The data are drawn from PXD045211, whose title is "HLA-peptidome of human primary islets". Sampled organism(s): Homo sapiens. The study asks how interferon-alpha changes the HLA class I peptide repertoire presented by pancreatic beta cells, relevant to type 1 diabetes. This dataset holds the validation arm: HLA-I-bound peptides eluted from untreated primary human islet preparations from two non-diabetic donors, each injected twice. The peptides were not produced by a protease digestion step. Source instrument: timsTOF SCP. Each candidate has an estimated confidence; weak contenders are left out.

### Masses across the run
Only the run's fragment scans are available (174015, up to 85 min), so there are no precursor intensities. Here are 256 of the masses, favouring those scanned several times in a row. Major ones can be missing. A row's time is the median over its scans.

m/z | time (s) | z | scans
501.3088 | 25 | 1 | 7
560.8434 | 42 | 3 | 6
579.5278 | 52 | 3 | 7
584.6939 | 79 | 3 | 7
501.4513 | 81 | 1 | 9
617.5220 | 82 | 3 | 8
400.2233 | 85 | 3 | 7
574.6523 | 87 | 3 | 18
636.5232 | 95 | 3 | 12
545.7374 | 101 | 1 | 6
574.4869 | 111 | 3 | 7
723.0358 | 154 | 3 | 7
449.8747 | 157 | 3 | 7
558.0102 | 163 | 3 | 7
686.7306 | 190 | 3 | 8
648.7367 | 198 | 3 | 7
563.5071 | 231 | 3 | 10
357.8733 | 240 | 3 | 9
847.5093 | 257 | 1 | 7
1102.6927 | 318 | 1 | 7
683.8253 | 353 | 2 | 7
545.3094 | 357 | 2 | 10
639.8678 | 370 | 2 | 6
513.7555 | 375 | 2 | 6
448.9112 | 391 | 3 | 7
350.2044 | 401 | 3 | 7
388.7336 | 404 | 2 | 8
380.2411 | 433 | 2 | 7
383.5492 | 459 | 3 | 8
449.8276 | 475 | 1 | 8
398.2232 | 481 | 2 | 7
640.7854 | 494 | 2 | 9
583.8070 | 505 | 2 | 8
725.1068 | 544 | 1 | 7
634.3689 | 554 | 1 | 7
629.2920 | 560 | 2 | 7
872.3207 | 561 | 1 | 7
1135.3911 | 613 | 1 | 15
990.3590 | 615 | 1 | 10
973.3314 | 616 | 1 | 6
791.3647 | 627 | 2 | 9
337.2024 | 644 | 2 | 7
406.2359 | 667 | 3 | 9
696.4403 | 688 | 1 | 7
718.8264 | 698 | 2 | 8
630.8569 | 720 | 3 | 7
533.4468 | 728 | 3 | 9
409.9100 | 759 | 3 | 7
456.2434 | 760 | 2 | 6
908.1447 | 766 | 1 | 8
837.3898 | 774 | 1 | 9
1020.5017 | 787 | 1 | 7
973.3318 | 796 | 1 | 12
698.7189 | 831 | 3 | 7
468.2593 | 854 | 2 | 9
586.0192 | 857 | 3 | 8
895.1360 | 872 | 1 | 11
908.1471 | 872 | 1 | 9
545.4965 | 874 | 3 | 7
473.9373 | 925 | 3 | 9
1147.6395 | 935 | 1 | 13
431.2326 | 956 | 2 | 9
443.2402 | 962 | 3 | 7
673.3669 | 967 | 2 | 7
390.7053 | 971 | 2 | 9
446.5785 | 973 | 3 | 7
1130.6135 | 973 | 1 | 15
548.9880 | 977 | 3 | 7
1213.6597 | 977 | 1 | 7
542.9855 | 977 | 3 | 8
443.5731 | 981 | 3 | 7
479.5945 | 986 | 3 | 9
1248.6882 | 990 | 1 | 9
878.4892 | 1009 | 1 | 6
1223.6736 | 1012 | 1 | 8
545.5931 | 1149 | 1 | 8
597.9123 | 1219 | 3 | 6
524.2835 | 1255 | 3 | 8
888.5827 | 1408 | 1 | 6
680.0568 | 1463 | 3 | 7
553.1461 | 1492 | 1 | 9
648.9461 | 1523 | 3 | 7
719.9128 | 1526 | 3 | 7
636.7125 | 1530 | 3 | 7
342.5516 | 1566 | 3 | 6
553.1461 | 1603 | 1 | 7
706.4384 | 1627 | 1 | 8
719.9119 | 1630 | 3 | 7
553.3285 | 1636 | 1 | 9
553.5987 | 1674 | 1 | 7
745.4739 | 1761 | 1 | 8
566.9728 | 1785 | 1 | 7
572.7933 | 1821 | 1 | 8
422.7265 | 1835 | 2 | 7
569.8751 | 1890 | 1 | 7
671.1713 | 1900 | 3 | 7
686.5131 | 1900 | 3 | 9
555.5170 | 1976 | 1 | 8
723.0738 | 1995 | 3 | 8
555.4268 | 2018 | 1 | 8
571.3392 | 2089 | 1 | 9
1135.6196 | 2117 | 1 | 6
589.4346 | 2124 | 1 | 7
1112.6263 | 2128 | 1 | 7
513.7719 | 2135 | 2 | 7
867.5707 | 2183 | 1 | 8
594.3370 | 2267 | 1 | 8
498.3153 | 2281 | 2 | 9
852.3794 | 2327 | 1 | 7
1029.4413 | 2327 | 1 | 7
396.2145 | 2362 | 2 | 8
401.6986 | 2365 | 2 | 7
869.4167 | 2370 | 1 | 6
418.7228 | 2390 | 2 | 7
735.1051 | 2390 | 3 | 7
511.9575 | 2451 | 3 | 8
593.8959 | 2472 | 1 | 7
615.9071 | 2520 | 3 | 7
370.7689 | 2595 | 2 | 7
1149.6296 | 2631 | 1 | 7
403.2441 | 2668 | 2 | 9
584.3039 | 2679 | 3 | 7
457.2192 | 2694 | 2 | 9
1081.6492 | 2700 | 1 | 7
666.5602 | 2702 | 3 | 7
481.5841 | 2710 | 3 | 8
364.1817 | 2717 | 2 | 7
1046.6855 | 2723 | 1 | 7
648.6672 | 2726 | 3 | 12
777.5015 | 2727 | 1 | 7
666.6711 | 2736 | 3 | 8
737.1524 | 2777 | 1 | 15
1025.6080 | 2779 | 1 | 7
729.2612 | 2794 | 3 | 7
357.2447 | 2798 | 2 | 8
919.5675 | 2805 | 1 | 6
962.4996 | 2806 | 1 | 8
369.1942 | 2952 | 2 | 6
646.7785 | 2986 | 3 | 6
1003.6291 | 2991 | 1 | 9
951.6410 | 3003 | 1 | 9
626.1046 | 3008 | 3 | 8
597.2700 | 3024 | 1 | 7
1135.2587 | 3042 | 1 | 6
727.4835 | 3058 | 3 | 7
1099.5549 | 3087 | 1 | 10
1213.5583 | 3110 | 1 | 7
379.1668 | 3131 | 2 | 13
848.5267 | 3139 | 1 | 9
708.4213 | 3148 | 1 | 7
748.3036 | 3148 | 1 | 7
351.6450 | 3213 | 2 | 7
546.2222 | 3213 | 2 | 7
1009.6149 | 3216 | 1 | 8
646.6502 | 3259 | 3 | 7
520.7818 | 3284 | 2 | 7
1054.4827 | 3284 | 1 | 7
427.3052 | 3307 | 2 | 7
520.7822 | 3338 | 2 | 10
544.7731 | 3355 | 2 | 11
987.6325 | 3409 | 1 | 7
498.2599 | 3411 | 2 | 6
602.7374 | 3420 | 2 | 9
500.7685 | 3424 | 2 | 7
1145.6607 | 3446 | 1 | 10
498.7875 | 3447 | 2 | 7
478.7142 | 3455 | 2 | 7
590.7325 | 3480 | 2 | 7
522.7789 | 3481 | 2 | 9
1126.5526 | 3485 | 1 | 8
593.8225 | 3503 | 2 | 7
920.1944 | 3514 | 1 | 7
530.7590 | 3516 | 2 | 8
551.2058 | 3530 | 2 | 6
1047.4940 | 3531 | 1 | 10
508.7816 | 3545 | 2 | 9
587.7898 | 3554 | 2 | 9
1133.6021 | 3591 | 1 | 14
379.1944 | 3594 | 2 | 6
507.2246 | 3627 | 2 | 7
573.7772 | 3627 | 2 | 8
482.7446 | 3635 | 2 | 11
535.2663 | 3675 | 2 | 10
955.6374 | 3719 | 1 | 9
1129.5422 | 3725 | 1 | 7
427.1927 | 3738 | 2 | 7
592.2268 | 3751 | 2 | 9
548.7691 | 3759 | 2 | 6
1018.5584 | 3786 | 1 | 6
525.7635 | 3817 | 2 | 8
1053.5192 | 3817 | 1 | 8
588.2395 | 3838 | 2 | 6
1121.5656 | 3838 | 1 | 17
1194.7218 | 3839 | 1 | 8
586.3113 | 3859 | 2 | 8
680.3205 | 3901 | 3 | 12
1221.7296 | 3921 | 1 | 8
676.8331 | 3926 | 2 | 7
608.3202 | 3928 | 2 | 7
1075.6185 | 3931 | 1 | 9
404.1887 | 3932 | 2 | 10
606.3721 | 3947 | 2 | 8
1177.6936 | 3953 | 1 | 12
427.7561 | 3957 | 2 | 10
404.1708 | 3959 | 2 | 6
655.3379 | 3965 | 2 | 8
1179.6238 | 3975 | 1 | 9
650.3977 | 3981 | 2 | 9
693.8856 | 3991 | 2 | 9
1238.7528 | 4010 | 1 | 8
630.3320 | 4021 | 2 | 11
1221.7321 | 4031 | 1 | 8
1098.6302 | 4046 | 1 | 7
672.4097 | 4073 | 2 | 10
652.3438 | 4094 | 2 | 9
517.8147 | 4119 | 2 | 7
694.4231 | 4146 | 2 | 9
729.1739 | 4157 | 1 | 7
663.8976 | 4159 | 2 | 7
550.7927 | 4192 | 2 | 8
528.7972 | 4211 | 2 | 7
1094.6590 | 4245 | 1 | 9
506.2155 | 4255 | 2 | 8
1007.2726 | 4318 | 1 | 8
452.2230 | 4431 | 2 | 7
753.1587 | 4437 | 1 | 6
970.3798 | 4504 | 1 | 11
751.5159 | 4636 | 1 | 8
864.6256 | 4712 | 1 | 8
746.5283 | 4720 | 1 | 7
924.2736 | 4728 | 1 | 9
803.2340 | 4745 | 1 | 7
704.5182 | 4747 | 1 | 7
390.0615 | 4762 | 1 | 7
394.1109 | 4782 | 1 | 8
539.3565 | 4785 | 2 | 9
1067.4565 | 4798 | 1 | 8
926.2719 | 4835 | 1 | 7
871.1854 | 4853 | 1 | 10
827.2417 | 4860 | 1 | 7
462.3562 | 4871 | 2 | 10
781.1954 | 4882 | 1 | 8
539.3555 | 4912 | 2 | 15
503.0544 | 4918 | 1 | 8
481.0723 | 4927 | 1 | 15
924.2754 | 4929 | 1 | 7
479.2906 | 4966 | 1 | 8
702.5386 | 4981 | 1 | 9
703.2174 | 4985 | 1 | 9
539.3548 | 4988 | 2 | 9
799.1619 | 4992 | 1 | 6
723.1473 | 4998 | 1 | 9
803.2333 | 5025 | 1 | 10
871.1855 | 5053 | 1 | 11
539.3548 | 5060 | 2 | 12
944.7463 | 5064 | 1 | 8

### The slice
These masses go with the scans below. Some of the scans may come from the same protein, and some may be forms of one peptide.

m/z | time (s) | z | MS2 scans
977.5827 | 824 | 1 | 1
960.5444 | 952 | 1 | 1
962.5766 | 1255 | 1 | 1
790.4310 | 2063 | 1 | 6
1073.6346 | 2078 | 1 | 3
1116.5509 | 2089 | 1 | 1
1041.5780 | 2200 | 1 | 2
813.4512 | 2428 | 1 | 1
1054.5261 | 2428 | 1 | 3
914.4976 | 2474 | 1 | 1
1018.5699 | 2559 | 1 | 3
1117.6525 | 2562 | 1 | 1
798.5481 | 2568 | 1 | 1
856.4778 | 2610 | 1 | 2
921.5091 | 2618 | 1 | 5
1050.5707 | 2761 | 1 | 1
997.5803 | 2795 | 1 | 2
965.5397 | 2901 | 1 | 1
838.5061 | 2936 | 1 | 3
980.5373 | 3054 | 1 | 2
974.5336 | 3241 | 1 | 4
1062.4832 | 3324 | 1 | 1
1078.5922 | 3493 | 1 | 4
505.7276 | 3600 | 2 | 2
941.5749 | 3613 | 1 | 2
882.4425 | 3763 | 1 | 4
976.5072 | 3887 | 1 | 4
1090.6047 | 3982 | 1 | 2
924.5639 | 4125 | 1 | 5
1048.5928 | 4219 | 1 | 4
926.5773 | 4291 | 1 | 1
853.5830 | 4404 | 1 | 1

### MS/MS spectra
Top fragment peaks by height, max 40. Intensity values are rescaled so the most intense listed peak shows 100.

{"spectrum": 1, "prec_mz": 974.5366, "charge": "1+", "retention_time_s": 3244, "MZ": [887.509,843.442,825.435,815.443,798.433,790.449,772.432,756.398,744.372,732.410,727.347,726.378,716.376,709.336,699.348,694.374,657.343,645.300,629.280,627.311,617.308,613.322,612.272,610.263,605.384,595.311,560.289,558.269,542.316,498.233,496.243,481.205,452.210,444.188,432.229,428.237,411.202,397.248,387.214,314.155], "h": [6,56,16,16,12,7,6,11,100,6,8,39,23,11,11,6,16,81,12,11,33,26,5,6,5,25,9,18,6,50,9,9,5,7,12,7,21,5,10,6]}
Labelled peaks: 411.202 [internal PQGQ], 432.229 [internal GQFV], 481.205 [b_5-17], 498.233 [b_5], 558.269 [internal PQGQF], 617.308 [a_6], 645.300 [b_6], 657.343 [internal PQGQFV], 716.376 [a_7], 727.347 [b_7-17], 744.372 [b_7], 790.449 [y_7], 815.443 [a_8], 825.435 [b_8-18], 843.442 [b_8], 887.509 [y_8]
Candidates: {"SPQGQFVVL": 0.99}
Source protein: Eukaryotic translation initiation factor 3 subunit B (EIF3B, P55884)

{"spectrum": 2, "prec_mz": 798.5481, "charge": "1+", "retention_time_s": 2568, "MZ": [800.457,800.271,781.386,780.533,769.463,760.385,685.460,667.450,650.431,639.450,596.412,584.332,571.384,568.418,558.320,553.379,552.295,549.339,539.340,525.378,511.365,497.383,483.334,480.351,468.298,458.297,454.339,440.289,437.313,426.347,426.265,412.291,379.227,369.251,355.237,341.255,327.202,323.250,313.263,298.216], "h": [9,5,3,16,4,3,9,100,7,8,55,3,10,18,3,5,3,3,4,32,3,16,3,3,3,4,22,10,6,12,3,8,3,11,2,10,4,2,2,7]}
Labelled peaks: 298.216 [internal LLA], 313.263 [a_3], 327.202 [y_4-18], 341.255 [b_3], 369.251 [internal LLAA], 426.347 [a_4], 437.313 [b_4-17], 454.339 [b_4], 458.297 [y_5], 497.383 [a_5], 525.378 [b_5], 568.418 [a_6], 571.384 [y_6], 596.412 [b_6], 639.450 [a_7], 667.450 [b_7], 780.533 [precursor-18]
Candidates: {"KVLLAAAL": 0.98}
Source protein: Peptidyl-prolyl cis-trans isomerase B (PPIB, P23284)

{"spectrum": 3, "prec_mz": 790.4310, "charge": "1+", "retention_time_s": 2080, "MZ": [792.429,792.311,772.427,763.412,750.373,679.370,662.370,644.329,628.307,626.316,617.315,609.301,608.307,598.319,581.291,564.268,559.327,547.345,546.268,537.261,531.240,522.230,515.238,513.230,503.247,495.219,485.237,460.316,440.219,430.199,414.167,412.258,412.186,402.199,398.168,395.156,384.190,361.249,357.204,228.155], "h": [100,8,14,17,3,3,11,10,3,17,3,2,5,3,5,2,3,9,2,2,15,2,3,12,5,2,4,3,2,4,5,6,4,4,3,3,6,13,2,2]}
Labelled peaks: 361.249 [y_3], 402.199 [a_5], 412.186 [b_5-18], 430.199 [b_5], 460.316 [y_4], 503.247 [a_6], 513.230 [b_6-18], 531.240 [b_6], 547.345 [y_5], 626.316 [b_7-18], 644.329 [b_7], 662.370 [y_6], 772.427 [precursor-18]
Candidates: {"GADSVTLK": 0.98}
Source protein: U3 small nucleolar RNA-associated protein 6 homolog (UTP6, Q9NYH9)

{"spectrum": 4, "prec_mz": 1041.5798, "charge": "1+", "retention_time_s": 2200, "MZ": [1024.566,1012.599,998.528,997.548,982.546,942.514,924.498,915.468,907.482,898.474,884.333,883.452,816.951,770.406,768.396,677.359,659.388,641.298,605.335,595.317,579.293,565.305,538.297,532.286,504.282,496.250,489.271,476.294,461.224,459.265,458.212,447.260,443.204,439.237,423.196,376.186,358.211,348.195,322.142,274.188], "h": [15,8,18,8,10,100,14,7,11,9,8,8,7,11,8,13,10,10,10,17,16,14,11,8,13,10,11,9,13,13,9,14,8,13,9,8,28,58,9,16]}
Labelled peaks: 274.188 [y_2], 322.142 [internal GYT], 348.195 [b_3], 447.260 [b_4], 476.294 [a_5], 504.282 [b_5], 538.297 [y_4], 595.317 [y_5], 677.359 [y_6-17], 768.396 [b_7], 907.482 [b_8-17], 924.498 [b_8], 1024.566 [precursor-17]
Candidates: {"ALYVGYTRV": 0.99}
Source protein: Phospholipid phosphatase 2 (PLPP2, O43688)

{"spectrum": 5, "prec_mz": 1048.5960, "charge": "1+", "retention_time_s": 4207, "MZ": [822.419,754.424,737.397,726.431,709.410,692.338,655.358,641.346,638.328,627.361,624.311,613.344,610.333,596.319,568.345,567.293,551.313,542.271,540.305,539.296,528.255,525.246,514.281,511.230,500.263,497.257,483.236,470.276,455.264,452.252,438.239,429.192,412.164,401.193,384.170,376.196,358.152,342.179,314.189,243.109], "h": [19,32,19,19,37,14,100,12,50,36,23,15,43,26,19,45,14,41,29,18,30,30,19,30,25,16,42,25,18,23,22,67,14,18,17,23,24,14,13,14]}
Labelled peaks: 243.109 [internal GNA], 342.179 [internal GNAV], 358.152 [internal WGN], 429.192 [internal WGNA], 452.252 [b_4-18], 470.276 [b_4], 567.293 [b_5-17], 627.361 [a_6], 638.328 [b_6-17], 655.358 [b_6], 726.431 [a_7], 737.397 [b_7-17], 754.424 [b_7], 822.419 [y_7]
Candidates: {"LLWGNAVYL": 0.99}
Source protein: Kinesin-like protein KIF1B (KIF1B, O60333)

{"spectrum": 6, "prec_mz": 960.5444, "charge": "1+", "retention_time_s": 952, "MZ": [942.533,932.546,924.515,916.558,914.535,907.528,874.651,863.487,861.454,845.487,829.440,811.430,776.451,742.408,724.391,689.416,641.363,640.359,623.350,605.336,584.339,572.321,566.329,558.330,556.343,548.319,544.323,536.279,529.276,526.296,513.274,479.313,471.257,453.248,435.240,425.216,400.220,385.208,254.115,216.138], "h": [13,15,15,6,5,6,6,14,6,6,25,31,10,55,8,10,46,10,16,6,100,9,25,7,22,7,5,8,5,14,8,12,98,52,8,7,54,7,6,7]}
Labelled peaks: 216.138 [internal SK], 400.220 [b_4], 453.248 [b_5-18], 471.257 [b_5], 556.343 [a_6], 566.329 [b_6-18], 584.339 [b_6], 623.350 [b_7-18], 641.363 [b_7], 689.416 [y_7], 724.391 [b_8-18], 742.408 [b_8], 776.451 [y_8], 811.430 [b_9-18], 829.440 [b_9], 863.487 [y_9], 942.533 [precursor-18]
Candidates: {"PSSKALGTSL": 0.99}
Source protein: Phospholipid-transporting ATPase VB (ATP10B, O94823)

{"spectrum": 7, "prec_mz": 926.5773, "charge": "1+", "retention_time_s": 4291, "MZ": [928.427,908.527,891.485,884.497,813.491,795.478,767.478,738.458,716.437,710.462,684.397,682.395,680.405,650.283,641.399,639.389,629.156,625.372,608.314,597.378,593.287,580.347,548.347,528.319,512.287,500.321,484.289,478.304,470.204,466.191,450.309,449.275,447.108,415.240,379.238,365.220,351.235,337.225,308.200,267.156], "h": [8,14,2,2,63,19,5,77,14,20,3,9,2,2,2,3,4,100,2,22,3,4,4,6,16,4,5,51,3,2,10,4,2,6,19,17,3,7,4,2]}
Labelled peaks: 308.200 [b_3], 351.235 [a_4], 365.220 [internal PPAV], 379.238 [b_4], 415.240 [internal PAVF], 449.275 [y_4], 450.309 [a_5], 478.304 [b_5], 512.287 [internal PPAVF], 528.319 [internal PAVFL], 548.347 [y_5], 597.378 [a_6], 625.372 [b_6], 710.462 [a_7], 716.437 [y_7], 738.458 [b_7], 767.478 [a_8], 795.478 [b_8], 813.491 [y_8]
Candidates: {"LPPAVFLGL": 0.99}
Source protein: Farnesyl pyrophosphate synthase (FDPS, P14324)

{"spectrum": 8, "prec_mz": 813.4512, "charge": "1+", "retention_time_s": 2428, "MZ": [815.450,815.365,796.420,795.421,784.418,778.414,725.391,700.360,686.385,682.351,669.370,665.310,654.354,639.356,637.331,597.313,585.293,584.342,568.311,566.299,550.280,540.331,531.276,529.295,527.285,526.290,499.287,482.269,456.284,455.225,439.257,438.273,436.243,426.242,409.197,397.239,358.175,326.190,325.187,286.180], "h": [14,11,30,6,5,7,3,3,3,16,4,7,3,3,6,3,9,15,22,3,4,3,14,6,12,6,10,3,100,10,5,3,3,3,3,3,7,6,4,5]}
Labelled peaks: 325.187 [internal PLN], 358.175 [b_4], 438.273 [y_4-18], 439.257 [y_4-17], 455.225 [b_5], 456.284 [y_4], 568.311 [b_6], 584.342 [y_5], 654.354 [a_7], 682.351 [b_7], 796.420 [precursor-17]
Candidates: {"SAAQPLNL": 0.95}
Source protein: Homeodomain-interacting protein kinase 1 (HIPK1, Q86Z02)

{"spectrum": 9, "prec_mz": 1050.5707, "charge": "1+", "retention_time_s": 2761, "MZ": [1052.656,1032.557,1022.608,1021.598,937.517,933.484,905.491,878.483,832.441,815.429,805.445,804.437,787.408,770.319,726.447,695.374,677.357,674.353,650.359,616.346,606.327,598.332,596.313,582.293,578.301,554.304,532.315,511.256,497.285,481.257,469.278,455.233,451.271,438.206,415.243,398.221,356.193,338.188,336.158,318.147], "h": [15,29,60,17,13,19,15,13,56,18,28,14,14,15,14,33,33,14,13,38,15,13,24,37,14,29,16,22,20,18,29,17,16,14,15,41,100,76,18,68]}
Labelled peaks: 336.158 [b_3], 338.188 [y_3-18], 356.193 [y_3], 398.221 [internal FLH], 451.271 [y_4-18], 469.278 [y_4], 497.285 [internal VFLH], 511.256 [internal TYVF], 554.304 [a_5], 582.293 [b_5], 598.332 [y_5-18], 616.346 [y_5], 695.374 [b_6], 804.437 [a_7], 832.441 [b_7], 878.483 [y_7], 905.491 [a_8], 933.484 [b_8], 1032.557 [precursor-18]
Candidates: {"ATYVFLHTV": 0.99}
Source protein: ORM1-like protein 2 (ORMDL2, Q53FV1)

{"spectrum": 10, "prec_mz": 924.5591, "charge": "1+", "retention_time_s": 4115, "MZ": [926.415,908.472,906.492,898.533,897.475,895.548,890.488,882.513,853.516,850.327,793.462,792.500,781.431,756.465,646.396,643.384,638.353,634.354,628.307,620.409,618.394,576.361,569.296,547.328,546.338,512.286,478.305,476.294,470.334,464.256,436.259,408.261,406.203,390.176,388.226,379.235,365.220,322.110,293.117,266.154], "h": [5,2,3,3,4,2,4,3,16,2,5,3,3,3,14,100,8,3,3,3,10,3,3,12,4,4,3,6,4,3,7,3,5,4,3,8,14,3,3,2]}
Labelled peaks: 266.154 [internal PPA], 365.220 [internal PPAV], 379.235 [b_4], 476.294 [b_5], 512.286 [internal PPAVF], 546.338 [y_5], 547.328 [b_6], 618.394 [a_7], 643.384 [y_6], 646.396 [b_7], 756.465 [y_7], 793.462 [b_8], 853.516 [y_8]
Candidates: {"APLPPAVFL": 0.99}
Source protein: Farnesyl pyrophosphate synthase (FDPS, P14324)

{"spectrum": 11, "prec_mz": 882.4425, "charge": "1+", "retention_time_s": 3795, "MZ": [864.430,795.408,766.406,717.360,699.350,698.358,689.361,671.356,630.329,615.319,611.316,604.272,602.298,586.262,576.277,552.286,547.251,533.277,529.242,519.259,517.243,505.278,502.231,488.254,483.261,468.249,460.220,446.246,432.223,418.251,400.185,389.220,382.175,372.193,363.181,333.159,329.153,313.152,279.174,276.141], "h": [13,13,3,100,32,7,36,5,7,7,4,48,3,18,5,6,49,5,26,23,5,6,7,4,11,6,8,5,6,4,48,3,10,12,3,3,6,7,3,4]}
Labelled peaks: 276.141 [internal GAF], 279.174 [y_2], 313.152 [internal PSGA], 329.153 [b_4], 333.159 [internal GAFG], 372.193 [a_5], 382.175 [b_5-18], 389.220 [internal AFGL], 400.185 [b_5], 460.220 [internal PSGAF], 483.261 [y_4], 517.243 [internal PSGAFG], 519.259 [a_6], 529.242 [b_6-18], 547.251 [b_6], 576.277 [a_7], 586.262 [b_7-18], 604.272 [b_7], 611.316 [y_6], 689.361 [a_8], 698.358 [y_7], 699.350 [b_8-18], 717.360 [b_8], 795.408 [y_8], 864.430 [precursor-18]
Candidates: {"SPSGAFGLF": 0.99}
Source protein: AP-3 complex subunit beta-1 (AP3B1, O00203)

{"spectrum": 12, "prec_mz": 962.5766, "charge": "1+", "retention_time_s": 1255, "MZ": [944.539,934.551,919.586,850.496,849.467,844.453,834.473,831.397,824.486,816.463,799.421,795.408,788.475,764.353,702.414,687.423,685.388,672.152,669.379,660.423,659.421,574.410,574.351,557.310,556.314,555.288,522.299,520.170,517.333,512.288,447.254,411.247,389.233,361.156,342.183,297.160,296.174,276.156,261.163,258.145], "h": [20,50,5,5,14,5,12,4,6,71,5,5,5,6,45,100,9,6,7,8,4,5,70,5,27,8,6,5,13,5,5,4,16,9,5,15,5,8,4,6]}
Labelled peaks: 258.145 [y_2-18], 261.163 [b_2], 276.156 [y_2], 517.333 [y_4], 556.314 [b_5-18], 557.310 [b_5-17], 574.351 [b_5], 659.421 [a_6], 685.388 [y_6-17], 687.423 [b_6], 702.414 [y_6], 788.475 [a_7], 799.421 [b_7-17], 816.463 [b_7], 849.467 [y_7], 944.539 [precursor-18]
Candidates: {"IFQGKLEK": 0.99}
Source protein: Phospholipid-transporting ATPase VB (ATP10B, O94823)

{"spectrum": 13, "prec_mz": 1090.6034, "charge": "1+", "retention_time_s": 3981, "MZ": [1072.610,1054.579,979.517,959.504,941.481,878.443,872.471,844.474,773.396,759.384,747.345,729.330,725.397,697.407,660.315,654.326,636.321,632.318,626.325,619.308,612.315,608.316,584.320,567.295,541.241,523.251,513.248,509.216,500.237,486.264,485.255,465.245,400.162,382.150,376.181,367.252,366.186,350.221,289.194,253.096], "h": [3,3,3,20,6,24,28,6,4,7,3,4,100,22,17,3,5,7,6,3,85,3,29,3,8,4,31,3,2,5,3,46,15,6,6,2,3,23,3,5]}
Labelled peaks: 253.096 [internal HD], 350.221 [b_3], 400.162 [internal HDF], 465.245 [b_4], 513.248 [internal IHDF], 523.251 [internal DFLF], 584.320 [a_5], 612.315 [b_5], 697.407 [a_6], 725.397 [b_6], 844.474 [a_7], 872.471 [b_7], 878.443 [y_7], 941.481 [b_8-18], 959.504 [b_8]
Candidates: {"VIHDFLFSL": 0.99}
Source protein: FAS-associated factor 2 (FAF2, Q96CS3)

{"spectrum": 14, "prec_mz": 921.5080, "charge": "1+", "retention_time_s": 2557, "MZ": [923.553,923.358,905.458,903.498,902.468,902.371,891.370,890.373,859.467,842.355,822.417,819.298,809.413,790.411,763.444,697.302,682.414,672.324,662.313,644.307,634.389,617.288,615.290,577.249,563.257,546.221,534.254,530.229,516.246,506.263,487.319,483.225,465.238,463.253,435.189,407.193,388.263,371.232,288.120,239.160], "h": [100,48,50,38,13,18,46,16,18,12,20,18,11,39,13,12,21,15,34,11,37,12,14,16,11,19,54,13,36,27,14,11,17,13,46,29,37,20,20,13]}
Labelled peaks: 288.120 [b_3], 388.263 [y_3], 407.193 [a_4], 435.189 [b_4], 487.319 [y_4], 506.263 [a_5], 516.246 [b_5-18], 534.254 [b_5], 634.389 [y_5], 644.307 [b_6-18], 662.313 [b_6], 763.444 [y_6], 790.411 [b_7], 903.498 [precursor-18]
Candidates: {"GTEFVQKL": 0.99}
Source protein: Mitogen-activated protein kinase 13 (MAPK13, O15264)

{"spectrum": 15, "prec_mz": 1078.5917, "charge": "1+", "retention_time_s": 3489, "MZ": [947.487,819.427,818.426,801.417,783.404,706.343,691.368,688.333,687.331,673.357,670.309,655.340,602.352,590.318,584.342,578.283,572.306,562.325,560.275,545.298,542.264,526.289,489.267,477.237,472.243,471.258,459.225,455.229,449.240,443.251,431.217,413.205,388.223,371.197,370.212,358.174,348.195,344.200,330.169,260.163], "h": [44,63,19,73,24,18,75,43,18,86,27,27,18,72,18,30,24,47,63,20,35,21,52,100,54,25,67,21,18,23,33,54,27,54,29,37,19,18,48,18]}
Labelled peaks: 260.163 [y_2], 330.169 [internal LSE], 348.195 [b_3], 358.174 [internal TQQ], 370.212 [y_3-18], 388.223 [y_3], 431.217 [internal SELT], 443.251 [internal LSEL], 449.240 [a_4], 459.225 [b_4-18], 471.258 [y_4-18], 472.243 [y_4-17], 477.237 [b_4], 489.267 [y_4], 562.325 [a_5], 572.306 [b_5-18], 584.342 [y_5-18], 590.318 [b_5], 602.352 [y_5], 673.357 [b_6-18], 691.368 [b_6], 801.417 [b_7-18], 818.426 [y_7], 819.427 [b_7], 947.487 [b_8]
Candidates: {"FLSELTQQL": 0.99}
Source protein: Macrophage migration inhibitory factor (MIF, P14174)

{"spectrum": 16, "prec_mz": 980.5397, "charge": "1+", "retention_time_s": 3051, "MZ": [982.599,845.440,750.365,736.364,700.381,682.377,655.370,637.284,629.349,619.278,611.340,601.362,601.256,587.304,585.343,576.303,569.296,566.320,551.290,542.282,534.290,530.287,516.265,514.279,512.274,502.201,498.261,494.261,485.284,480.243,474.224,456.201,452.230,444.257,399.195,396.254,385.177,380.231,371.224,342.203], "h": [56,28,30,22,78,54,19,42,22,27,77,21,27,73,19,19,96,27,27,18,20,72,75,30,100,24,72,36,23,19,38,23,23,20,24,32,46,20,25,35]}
Labelled peaks: 342.203 [b_3], 512.274 [b_5-18], 530.287 [b_5], 601.362 [a_6], 611.340 [b_6-18], 629.349 [b_6], 682.377 [b_7-18], 700.381 [b_7], 736.364 [y_7-18], 845.440 [b_8-18]
Candidates: {"ILDTSVAYV": 0.99}
Source protein: Kinesin-like protein KIF1B (KIF1B, O60333)

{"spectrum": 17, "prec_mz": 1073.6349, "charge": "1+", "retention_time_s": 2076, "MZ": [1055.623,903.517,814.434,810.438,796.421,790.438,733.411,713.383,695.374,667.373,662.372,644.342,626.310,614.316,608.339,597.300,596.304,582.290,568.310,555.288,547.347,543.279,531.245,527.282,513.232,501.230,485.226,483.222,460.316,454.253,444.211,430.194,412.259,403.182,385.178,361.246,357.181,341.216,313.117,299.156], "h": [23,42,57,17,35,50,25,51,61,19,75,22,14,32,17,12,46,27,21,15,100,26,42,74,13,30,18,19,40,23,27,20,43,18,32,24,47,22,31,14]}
Compared with scan 3, the neutral mass is about 283.20 Da heavier. Recurring here: scan 3's y_3, y_4, y_5 and y_6. Shifted by that mass: that scan's b_6 to 814.434 (b_9 here).
Labelled peaks: 341.216 [b_4], 357.181 [internal IGAD], 361.246 [y_3], 403.182 [internal DSVT], 412.259 [b_5], 460.316 [y_4], 527.282 [b_6], 547.347 [y_5], 596.304 [b_7-18], 597.300 [b_7-18 M+1], 614.316 [b_7], 662.372 [y_6], 695.374 [b_8-18], 713.383 [b_8], 733.411 [y_7], 790.438 [y_8], 796.421 [b_9-18], 814.434 [b_9], 903.517 [y_9], 1055.623 [precursor-18]
Candidates: {"AVIGADSVTLK": 0.99}
Source protein: U3 small nucleolar RNA-associated protein 6 homolog (UTP6, Q9NYH9)

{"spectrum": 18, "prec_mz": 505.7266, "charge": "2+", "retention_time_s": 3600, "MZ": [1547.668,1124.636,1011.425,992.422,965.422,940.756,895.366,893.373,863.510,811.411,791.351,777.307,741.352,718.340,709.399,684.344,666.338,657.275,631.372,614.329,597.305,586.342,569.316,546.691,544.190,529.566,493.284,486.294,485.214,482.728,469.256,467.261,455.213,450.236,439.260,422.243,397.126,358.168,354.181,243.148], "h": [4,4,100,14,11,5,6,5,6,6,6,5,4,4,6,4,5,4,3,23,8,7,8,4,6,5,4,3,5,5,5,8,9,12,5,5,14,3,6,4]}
Labelled peaks: no ion series assigned
Candidates: unknown

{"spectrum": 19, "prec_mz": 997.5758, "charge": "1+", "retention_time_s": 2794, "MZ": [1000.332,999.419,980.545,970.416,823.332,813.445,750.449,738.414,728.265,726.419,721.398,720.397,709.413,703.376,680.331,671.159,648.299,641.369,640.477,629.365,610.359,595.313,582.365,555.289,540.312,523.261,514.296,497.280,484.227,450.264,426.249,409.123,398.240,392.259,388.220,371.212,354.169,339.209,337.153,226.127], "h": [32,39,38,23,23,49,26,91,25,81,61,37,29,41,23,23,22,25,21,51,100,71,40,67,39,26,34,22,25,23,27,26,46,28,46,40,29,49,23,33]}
Labelled peaks: 339.209 [internal PQL], 388.220 [y_3], 497.280 [b_5], 582.365 [a_6], 610.359 [b_6], 629.365 [y_5], 720.397 [b_7-18], 721.398 [b_7-17], 726.419 [y_6], 738.414 [b_7], 813.445 [y_7], 980.545 [precursor-17]
Candidates: {"ALSPQLQQL": 0.99}
Source protein: Proline-, glutamic acid- and leucine-rich protein 1 (PELP1, Q8IZL8)

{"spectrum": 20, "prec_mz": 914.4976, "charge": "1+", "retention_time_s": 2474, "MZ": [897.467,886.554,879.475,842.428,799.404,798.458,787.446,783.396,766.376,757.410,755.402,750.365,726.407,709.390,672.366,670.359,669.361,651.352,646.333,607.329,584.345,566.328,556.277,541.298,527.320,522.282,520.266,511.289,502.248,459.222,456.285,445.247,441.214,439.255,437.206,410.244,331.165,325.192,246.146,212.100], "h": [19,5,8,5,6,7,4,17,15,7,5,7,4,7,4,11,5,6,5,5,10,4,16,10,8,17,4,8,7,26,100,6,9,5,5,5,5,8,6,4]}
Compared with scan 8, this peptide measures about 101.05 Da heavier. Shared peaks include that scan's y_4 and y_5. Moved by the same mass: that scan's b_4 to 459.222 (b_5 here), b_5 to 556.277 (b_6 here), b_6 to 669.361 (b_7 here), b_7 to 783.396 (b_8 here).
Labelled peaks: 246.146 [y_2], 325.192 [internal PLN], 331.165 [b_4], 410.244 [internal AQPL], 439.255 [y_4-17], 441.214 [b_5-18], 456.285 [y_4], 459.222 [b_5], 556.277 [b_6], 584.345 [y_5], 651.352 [b_7-18], 669.361 [b_7], 709.390 [y_7-17], 755.402 [a_8], 766.376 [b_8-17], 783.396 [b_8], 897.467 [precursor-17]
Candidates: {"TSAAQPLNL": 0.99}
Source protein: Homeodomain-interacting protein kinase 1 (HIPK1, Q86Z02)

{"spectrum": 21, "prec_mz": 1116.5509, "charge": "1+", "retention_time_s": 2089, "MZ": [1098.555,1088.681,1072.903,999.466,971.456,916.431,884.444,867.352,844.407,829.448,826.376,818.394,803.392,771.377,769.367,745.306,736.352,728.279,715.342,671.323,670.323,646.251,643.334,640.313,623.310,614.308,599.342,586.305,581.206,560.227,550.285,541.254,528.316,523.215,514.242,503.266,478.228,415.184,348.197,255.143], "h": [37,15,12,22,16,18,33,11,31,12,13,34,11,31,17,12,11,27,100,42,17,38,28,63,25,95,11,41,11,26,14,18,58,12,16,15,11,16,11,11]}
Labelled peaks: 255.143 [y_2], 348.197 [b_3], 503.266 [y_4], 586.305 [a_5], 614.308 [b_5], 640.313 [y_5], 715.342 [b_6], 769.367 [y_6], 844.407 [b_7-18], 916.431 [y_7], 999.466 [b_8], 1098.555 [precursor-18]
Candidates: {"TVFEHTFHV": 0.99}
Source protein: Glycine--tRNA ligase (GARS1, P41250)

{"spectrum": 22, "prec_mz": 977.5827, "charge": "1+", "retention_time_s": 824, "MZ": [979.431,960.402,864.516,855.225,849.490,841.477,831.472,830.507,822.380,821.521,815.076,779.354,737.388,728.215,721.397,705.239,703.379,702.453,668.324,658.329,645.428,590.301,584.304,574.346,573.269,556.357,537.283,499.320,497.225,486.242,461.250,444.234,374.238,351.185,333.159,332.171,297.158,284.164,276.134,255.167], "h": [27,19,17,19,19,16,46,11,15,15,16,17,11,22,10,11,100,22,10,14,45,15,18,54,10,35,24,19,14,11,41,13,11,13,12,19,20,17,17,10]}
Labelled peaks: 276.134 [b_2], 333.159 [b_3], 461.250 [b_4], 499.320 [y_4-18], 645.428 [y_5], 702.453 [y_6], 703.379 [b_6], 830.507 [y_7], 831.472 [b_7]
Candidates: {"FQGKLEKK": 0.95}
Source protein: Phospholipid-transporting ATPase VB (ATP10B, O94823)

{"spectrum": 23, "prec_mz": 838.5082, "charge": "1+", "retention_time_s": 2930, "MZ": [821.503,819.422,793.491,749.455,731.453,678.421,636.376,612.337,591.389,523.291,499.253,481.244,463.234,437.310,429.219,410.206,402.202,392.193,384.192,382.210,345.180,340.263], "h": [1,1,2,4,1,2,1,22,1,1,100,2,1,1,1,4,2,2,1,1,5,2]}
Labelled peaks: 340.263 [b_3], 345.180 [y_4], 384.192 [y_5-18], 402.202 [y_5], 410.206 [internal PGPSA], 437.310 [b_4], 481.244 [y_6-18], 499.253 [y_6], 591.389 [b_6], 612.337 [y_7], 678.421 [b_7], 731.453 [b_8-18], 749.455 [b_8], 821.503 [precursor-17]
Candidates: {"LLLPGPSAA": 0.98}
Source protein: Peptidyl-prolyl cis-trans isomerase B (PPIB, P23284)

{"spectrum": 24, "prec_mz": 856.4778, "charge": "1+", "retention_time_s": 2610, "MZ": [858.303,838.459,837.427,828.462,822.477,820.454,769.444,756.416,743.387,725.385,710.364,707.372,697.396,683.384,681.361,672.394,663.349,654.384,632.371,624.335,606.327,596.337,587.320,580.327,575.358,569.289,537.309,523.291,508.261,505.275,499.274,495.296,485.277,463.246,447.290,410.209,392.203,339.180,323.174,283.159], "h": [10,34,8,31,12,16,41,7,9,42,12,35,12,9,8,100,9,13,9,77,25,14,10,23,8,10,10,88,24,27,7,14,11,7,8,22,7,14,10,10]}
Labelled peaks: 323.174 [internal PPGA], 392.203 [b_5-18], 410.209 [b_5], 447.290 [y_4], 495.296 [a_6], 505.275 [b_6-18], 523.291 [b_6], 537.309 [internal PPGALT], 575.358 [y_6], 596.337 [a_7], 606.327 [b_7-18], 624.335 [b_7], 654.384 [y_7-18], 672.394 [y_7], 697.396 [a_8], 707.372 [b_8-18], 725.385 [b_8], 769.444 [y_8], 838.459 [precursor-18]
Candidates: {"SPPGALTTL": 0.99}
Source protein: Retinoic acid receptor alpha (RARA, P10276)

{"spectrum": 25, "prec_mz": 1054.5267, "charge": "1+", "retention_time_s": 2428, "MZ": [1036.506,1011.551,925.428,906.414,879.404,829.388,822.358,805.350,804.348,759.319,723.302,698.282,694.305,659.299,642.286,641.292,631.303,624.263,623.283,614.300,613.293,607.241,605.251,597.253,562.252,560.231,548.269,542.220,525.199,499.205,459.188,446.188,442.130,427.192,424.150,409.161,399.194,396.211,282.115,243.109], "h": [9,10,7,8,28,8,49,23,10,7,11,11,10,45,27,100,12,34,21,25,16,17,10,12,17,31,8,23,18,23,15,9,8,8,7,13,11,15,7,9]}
Labelled peaks: 243.109 [b_2], 396.211 [y_3], 446.188 [internal QTDT], 459.188 [b_4], 542.220 [b_5-18], 560.231 [b_5], 631.303 [a_6], 641.292 [b_6-18], 642.286 [b_6-18 M+1], 659.299 [b_6], 804.348 [b_7-18], 805.350 [b_7-17], 822.358 [b_7], 1036.506 [precursor-18]
Candidates: {"NQTDTVYTI": 0.99}
Source protein: Phospholipid-transporting ATPase VB (ATP10B, O94823)

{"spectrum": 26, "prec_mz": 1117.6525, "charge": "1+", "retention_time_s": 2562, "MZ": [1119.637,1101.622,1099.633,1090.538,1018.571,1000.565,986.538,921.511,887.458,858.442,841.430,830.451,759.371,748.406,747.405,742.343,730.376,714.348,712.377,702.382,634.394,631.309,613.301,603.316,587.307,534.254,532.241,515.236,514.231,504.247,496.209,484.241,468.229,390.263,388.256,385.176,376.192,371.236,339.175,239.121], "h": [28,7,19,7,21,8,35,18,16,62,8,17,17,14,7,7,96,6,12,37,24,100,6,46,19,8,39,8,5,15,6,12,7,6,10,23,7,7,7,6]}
Compared with scan 14, the neutral mass is about 196.14 Da heavier. Recurring here: that scan's y_3 and y_5. Shifted by that mass: that scan's b_6 to 858.442 (b_8 here), b_7 to 986.538 (b_9 here).
Labelled peaks: 376.192 [internal EFV], 385.176 [internal PGTE], 388.256 [y_3], 484.241 [b_5], 504.247 [internal EFVQ], 532.241 [internal PGTEF], 603.316 [a_6], 613.301 [b_6-18], 631.309 [b_6], 634.394 [y_5], 702.382 [a_7], 712.377 [b_7-18], 730.376 [b_7], 830.451 [a_8], 841.430 [b_8-17], 858.442 [b_8], 921.511 [y_8], 986.538 [b_9], 1000.565 [y_9-18], 1018.571 [y_9], 1099.633 [precursor-18]
Candidates: {"VPGTEFVQKL": 0.90}
Source protein: Mitogen-activated protein kinase 13 (MAPK13, O15264)

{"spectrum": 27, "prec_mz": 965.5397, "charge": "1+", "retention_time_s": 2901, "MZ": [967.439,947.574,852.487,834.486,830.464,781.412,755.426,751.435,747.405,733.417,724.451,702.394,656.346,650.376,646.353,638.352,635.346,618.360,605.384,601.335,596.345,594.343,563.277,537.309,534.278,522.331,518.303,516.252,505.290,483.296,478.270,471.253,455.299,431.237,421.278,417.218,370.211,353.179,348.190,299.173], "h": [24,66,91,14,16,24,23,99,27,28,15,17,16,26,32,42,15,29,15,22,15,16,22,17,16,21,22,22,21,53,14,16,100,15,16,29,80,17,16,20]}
Labelled peaks: 299.173 [internal LQG], 353.179 [b_4-17], 370.211 [b_4], 455.299 [a_5], 483.296 [b_5], 618.360 [a_6], 635.346 [y_6-18], 646.353 [b_6], 747.405 [b_7], 781.412 [y_7]
Candidates: {"ALQGLYTTV": 0.95}
Source protein: Beta-galactosidase (GLB1, P16278)
Likely co-fragmented peptide: IPPLTQTPV [z=1] - 421.278 [b_4], 522.331 [b_5], 751.435 [b_7], 755.426 [y_7], 852.487 [y_8]

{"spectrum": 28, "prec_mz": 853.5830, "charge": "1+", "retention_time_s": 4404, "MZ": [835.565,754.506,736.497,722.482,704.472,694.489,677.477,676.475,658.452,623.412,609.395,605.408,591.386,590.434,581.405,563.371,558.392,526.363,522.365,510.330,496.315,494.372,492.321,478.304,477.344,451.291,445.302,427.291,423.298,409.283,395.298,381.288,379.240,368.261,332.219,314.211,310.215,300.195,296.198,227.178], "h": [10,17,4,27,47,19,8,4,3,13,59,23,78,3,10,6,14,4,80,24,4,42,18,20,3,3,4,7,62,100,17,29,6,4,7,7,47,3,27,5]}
Labelled peaks: 227.178 [y_2-18], 296.198 [b_3], 310.215 [internal PVL], 314.211 [y_3-18], 332.219 [y_3], 381.288 [a_4], 409.283 [b_4], 423.298 [internal PVLL], 427.291 [y_4-18], 445.302 [y_4], 494.372 [a_5], 510.330 [internal PVLLS], 522.365 [b_5], 558.392 [y_5], 581.405 [a_6], 591.386 [b_6-18], 609.395 [b_6], 623.412 [internal PVLLSL], 694.489 [a_7], 704.472 [b_7-18], 722.482 [b_7], 736.497 [y_7-18], 754.506 [y_7], 835.565 [precursor-18]
Candidates: {"VPVLLSLL": 0.90, "VPLVSLLL": 0.05}
Another sequence also explains some of the peaks.
Source protein: Zinc-alpha-2-glycoprotein (AZGP1, P25311)

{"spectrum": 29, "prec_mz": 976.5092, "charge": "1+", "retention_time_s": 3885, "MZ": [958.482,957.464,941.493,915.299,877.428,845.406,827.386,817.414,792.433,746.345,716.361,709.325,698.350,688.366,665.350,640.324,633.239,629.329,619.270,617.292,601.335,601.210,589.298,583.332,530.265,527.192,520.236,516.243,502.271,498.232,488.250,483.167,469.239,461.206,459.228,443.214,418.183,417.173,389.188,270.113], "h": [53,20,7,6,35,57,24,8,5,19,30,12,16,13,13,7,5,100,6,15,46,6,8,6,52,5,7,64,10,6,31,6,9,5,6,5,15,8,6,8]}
Labelled peaks: 270.113 [internal PDG], 417.173 [internal PDGF], 488.250 [a_5], 498.232 [b_5-18], 516.243 [b_5], 530.265 [internal PDGFL], 601.335 [a_6], 617.292 [internal PDGFLS], 629.329 [b_6], 665.350 [y_6], 688.366 [a_7], 698.350 [b_7-18], 716.361 [b_7], 817.414 [a_8], 827.386 [b_8-18], 845.406 [b_8], 877.428 [y_8], 958.482 [precursor-18]
Candidates: {"VPDGFLSEL": 0.99}
Source protein: Macrophage migration inhibitory factor (MIF, P14174)

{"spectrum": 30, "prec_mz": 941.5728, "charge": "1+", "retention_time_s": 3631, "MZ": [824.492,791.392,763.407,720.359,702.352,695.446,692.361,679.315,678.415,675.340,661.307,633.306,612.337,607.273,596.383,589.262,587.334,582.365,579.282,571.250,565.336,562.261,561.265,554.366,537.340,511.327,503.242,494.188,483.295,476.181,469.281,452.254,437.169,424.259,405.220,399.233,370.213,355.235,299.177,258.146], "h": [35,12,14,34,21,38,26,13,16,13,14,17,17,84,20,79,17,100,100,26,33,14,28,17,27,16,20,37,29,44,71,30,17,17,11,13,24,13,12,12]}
Labelled peaks: 299.177 [internal ANI], 355.235 [b_4], 370.213 [internal IAAN], 452.254 [b_5-17], 469.281 [b_5], 554.366 [a_6], 565.336 [b_6-17], 582.365 [b_6], 587.334 [y_5], 678.415 [b_7-17], 695.446 [b_7], 824.492 [b_8]
Candidates: {"VIAANILEV": 0.99}
Source protein: 6-phosphofructo-2-kinase/fructose-2,6-bisphosphatase 2 (PFKFB2, O60825)

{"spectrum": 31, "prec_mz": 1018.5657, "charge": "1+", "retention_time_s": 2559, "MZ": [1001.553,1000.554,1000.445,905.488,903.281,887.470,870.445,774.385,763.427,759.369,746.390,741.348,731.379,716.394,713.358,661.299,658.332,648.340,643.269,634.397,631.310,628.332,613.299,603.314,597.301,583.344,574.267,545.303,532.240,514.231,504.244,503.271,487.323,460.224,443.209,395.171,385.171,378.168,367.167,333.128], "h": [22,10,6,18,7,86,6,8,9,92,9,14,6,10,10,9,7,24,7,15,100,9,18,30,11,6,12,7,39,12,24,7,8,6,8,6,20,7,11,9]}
Relative to scan 14, the neutral mass is about 97.06 Da heavier. The peaks in common include scan 14's y_4, y_5 and y_6. Moved by the same mass: scan 14's b_3 to 385.171 (b_4 here), b_4 to 532.240 (b_5 here), b_5 to 631.310 (b_6 here), b_6 to 759.369 (b_7 here), b_7 to 887.470 (b_8 here).
Labelled peaks: 367.167 [b_4-18], 378.168 [internal TEF], 385.171 [b_4], 487.323 [y_4], 504.244 [a_5], 514.231 [b_5-18], 532.240 [b_5], 603.314 [a_6], 613.299 [b_6-18], 631.310 [b_6], 634.397 [y_5], 731.379 [a_7], 741.348 [b_7-18], 759.369 [b_7], 763.427 [y_6], 870.445 [b_8-17], 887.470 [b_8], 1000.554 [precursor-18]
Candidates: {"PGTEFVQKL": 0.99}
Source protein: Mitogen-activated protein kinase 13 (MAPK13, O15264)

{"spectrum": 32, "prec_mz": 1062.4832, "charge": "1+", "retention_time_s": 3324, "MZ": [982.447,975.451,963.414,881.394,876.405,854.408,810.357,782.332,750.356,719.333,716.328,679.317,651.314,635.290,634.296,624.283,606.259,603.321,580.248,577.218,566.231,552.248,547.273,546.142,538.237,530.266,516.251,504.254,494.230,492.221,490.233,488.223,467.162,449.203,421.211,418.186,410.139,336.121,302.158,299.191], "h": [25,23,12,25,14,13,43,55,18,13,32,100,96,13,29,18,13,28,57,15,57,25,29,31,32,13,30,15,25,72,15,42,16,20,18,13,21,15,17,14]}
Labelled peaks: 302.158 [internal GIM], 336.121 [internal YDG], 410.139 [internal MYD], 449.203 [internal YDGI], 467.162 [internal MYDG], 538.237 [a_5], 566.231 [b_5], 651.314 [a_6], 679.317 [b_6], 810.357 [b_7], 881.394 [b_8]
Candidates: {"VMYDGIMAY": 0.99}
Source protein: Voltage-dependent L-type calcium channel subunit alpha-1C (CACNA1C, Q13936) (or a close relative)

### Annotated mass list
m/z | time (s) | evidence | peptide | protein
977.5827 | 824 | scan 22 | FQGKLEKK | ATP10B
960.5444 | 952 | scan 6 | PSSKALGTSL | ATP10B
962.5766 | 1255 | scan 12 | IFQGKLEK | ATP10B
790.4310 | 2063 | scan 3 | GADSVTLK | UTP6
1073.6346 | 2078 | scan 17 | AVIGADSVTLK | UTP6
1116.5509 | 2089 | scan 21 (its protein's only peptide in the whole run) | TVFEHTFHV | GARS1 (rests on one peptide)
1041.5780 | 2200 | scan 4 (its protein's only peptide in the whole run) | ALYVGYTRV | PLPP2 (rests on one peptide)
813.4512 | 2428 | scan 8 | SAAQPLNL | HIPK1
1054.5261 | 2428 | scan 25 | NQTDTVYTI | ATP10B
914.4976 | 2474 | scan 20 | TSAAQPLNL | HIPK1
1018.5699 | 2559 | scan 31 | PGTEFVQKL | MAPK13
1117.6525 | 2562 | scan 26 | VPGTEFVQKL | MAPK13
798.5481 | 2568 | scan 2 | KVLLAAAL | PPIB
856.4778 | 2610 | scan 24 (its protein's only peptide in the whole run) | SPPGALTTL | RARA (rests on one peptide)
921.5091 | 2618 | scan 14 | GTEFVQKL | MAPK13
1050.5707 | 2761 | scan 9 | ATYVFLHTV | ORMDL2
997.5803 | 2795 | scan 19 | ALSPQLQQL | PELP1
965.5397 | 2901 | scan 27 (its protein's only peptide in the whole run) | ALQGLYTTV | GLB1 (rests on one peptide)
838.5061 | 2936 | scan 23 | LLLPGPSAA | PPIB
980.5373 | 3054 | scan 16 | ILDTSVAYV | KIF1B
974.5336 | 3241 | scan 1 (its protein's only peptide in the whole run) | SPQGQFVVL | EIF3B (rests on one peptide)
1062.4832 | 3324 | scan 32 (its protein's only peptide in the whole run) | VMYDGIMAY | CACNA1C (or a close relative) (rests on one peptide)
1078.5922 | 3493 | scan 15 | FLSELTQQL | MIF
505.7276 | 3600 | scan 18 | no label | -
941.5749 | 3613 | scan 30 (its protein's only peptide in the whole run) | VIAANILEV | PFKFB2 (rests on one peptide)
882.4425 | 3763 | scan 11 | SPSGAFGLF | AP3B1
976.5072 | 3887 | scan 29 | VPDGFLSEL | MIF
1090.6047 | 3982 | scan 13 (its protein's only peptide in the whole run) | VIHDFLFSL | FAF2 (rests on one peptide)
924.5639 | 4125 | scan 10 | APLPPAVFL | FDPS
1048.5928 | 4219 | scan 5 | LLWGNAVYL | KIF1B
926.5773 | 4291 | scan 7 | LPPAVFLGL | FDPS
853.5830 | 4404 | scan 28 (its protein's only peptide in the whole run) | VPVLLSLL | AZGP1 (rests on one peptide)

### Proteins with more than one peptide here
- Scans 2 and 23: 2 peptides of Peptidyl-prolyl cis-trans isomerase B (PPIB, P23284). These scans cover residues 10-17 and 25-33 of its 216 residues.
- Scans 3 and 17: 2 peptides of U3 small nucleolar RNA-associated protein 6 homolog (UTP6, Q9NYH9). These scans cover residues 467-477 of its 597 residues.
- Scans 5 and 16: 2 peptides of Kinesin-like protein KIF1B (KIF1B, O60333). These scans cover residues 765-773 and 1464-1472 of its 1816 residues.
- Scans 6, 12, 22 and 25: 4 peptides of Phospholipid-transporting ATPase VB (ATP10B, O94823). These scans cover residues 609-618, 933-941 and 1006-1014 of its 1461 residues.
- Scans 7 and 10: 2 peptides of Farnesyl pyrophosphate synthase (FDPS, P14324). These scans cover residues 400-410 of its 419 residues.
- Scans 8 and 20: 2 peptides of Homeodomain-interacting protein kinase 1 (HIPK1, Q86Z02). These scans cover residues 1038-1046 of its 1210 residues.
- Scans 14, 26 and 31: 3 peptides of Mitogen-activated protein kinase 13 (MAPK13, O15264). These scans cover residues 241-250 of its 365 residues.
- Scans 15 and 29: 2 peptides of Macrophage migration inhibitory factor (MIF, P14174). These scans cover residues 15-27 of its 115 residues.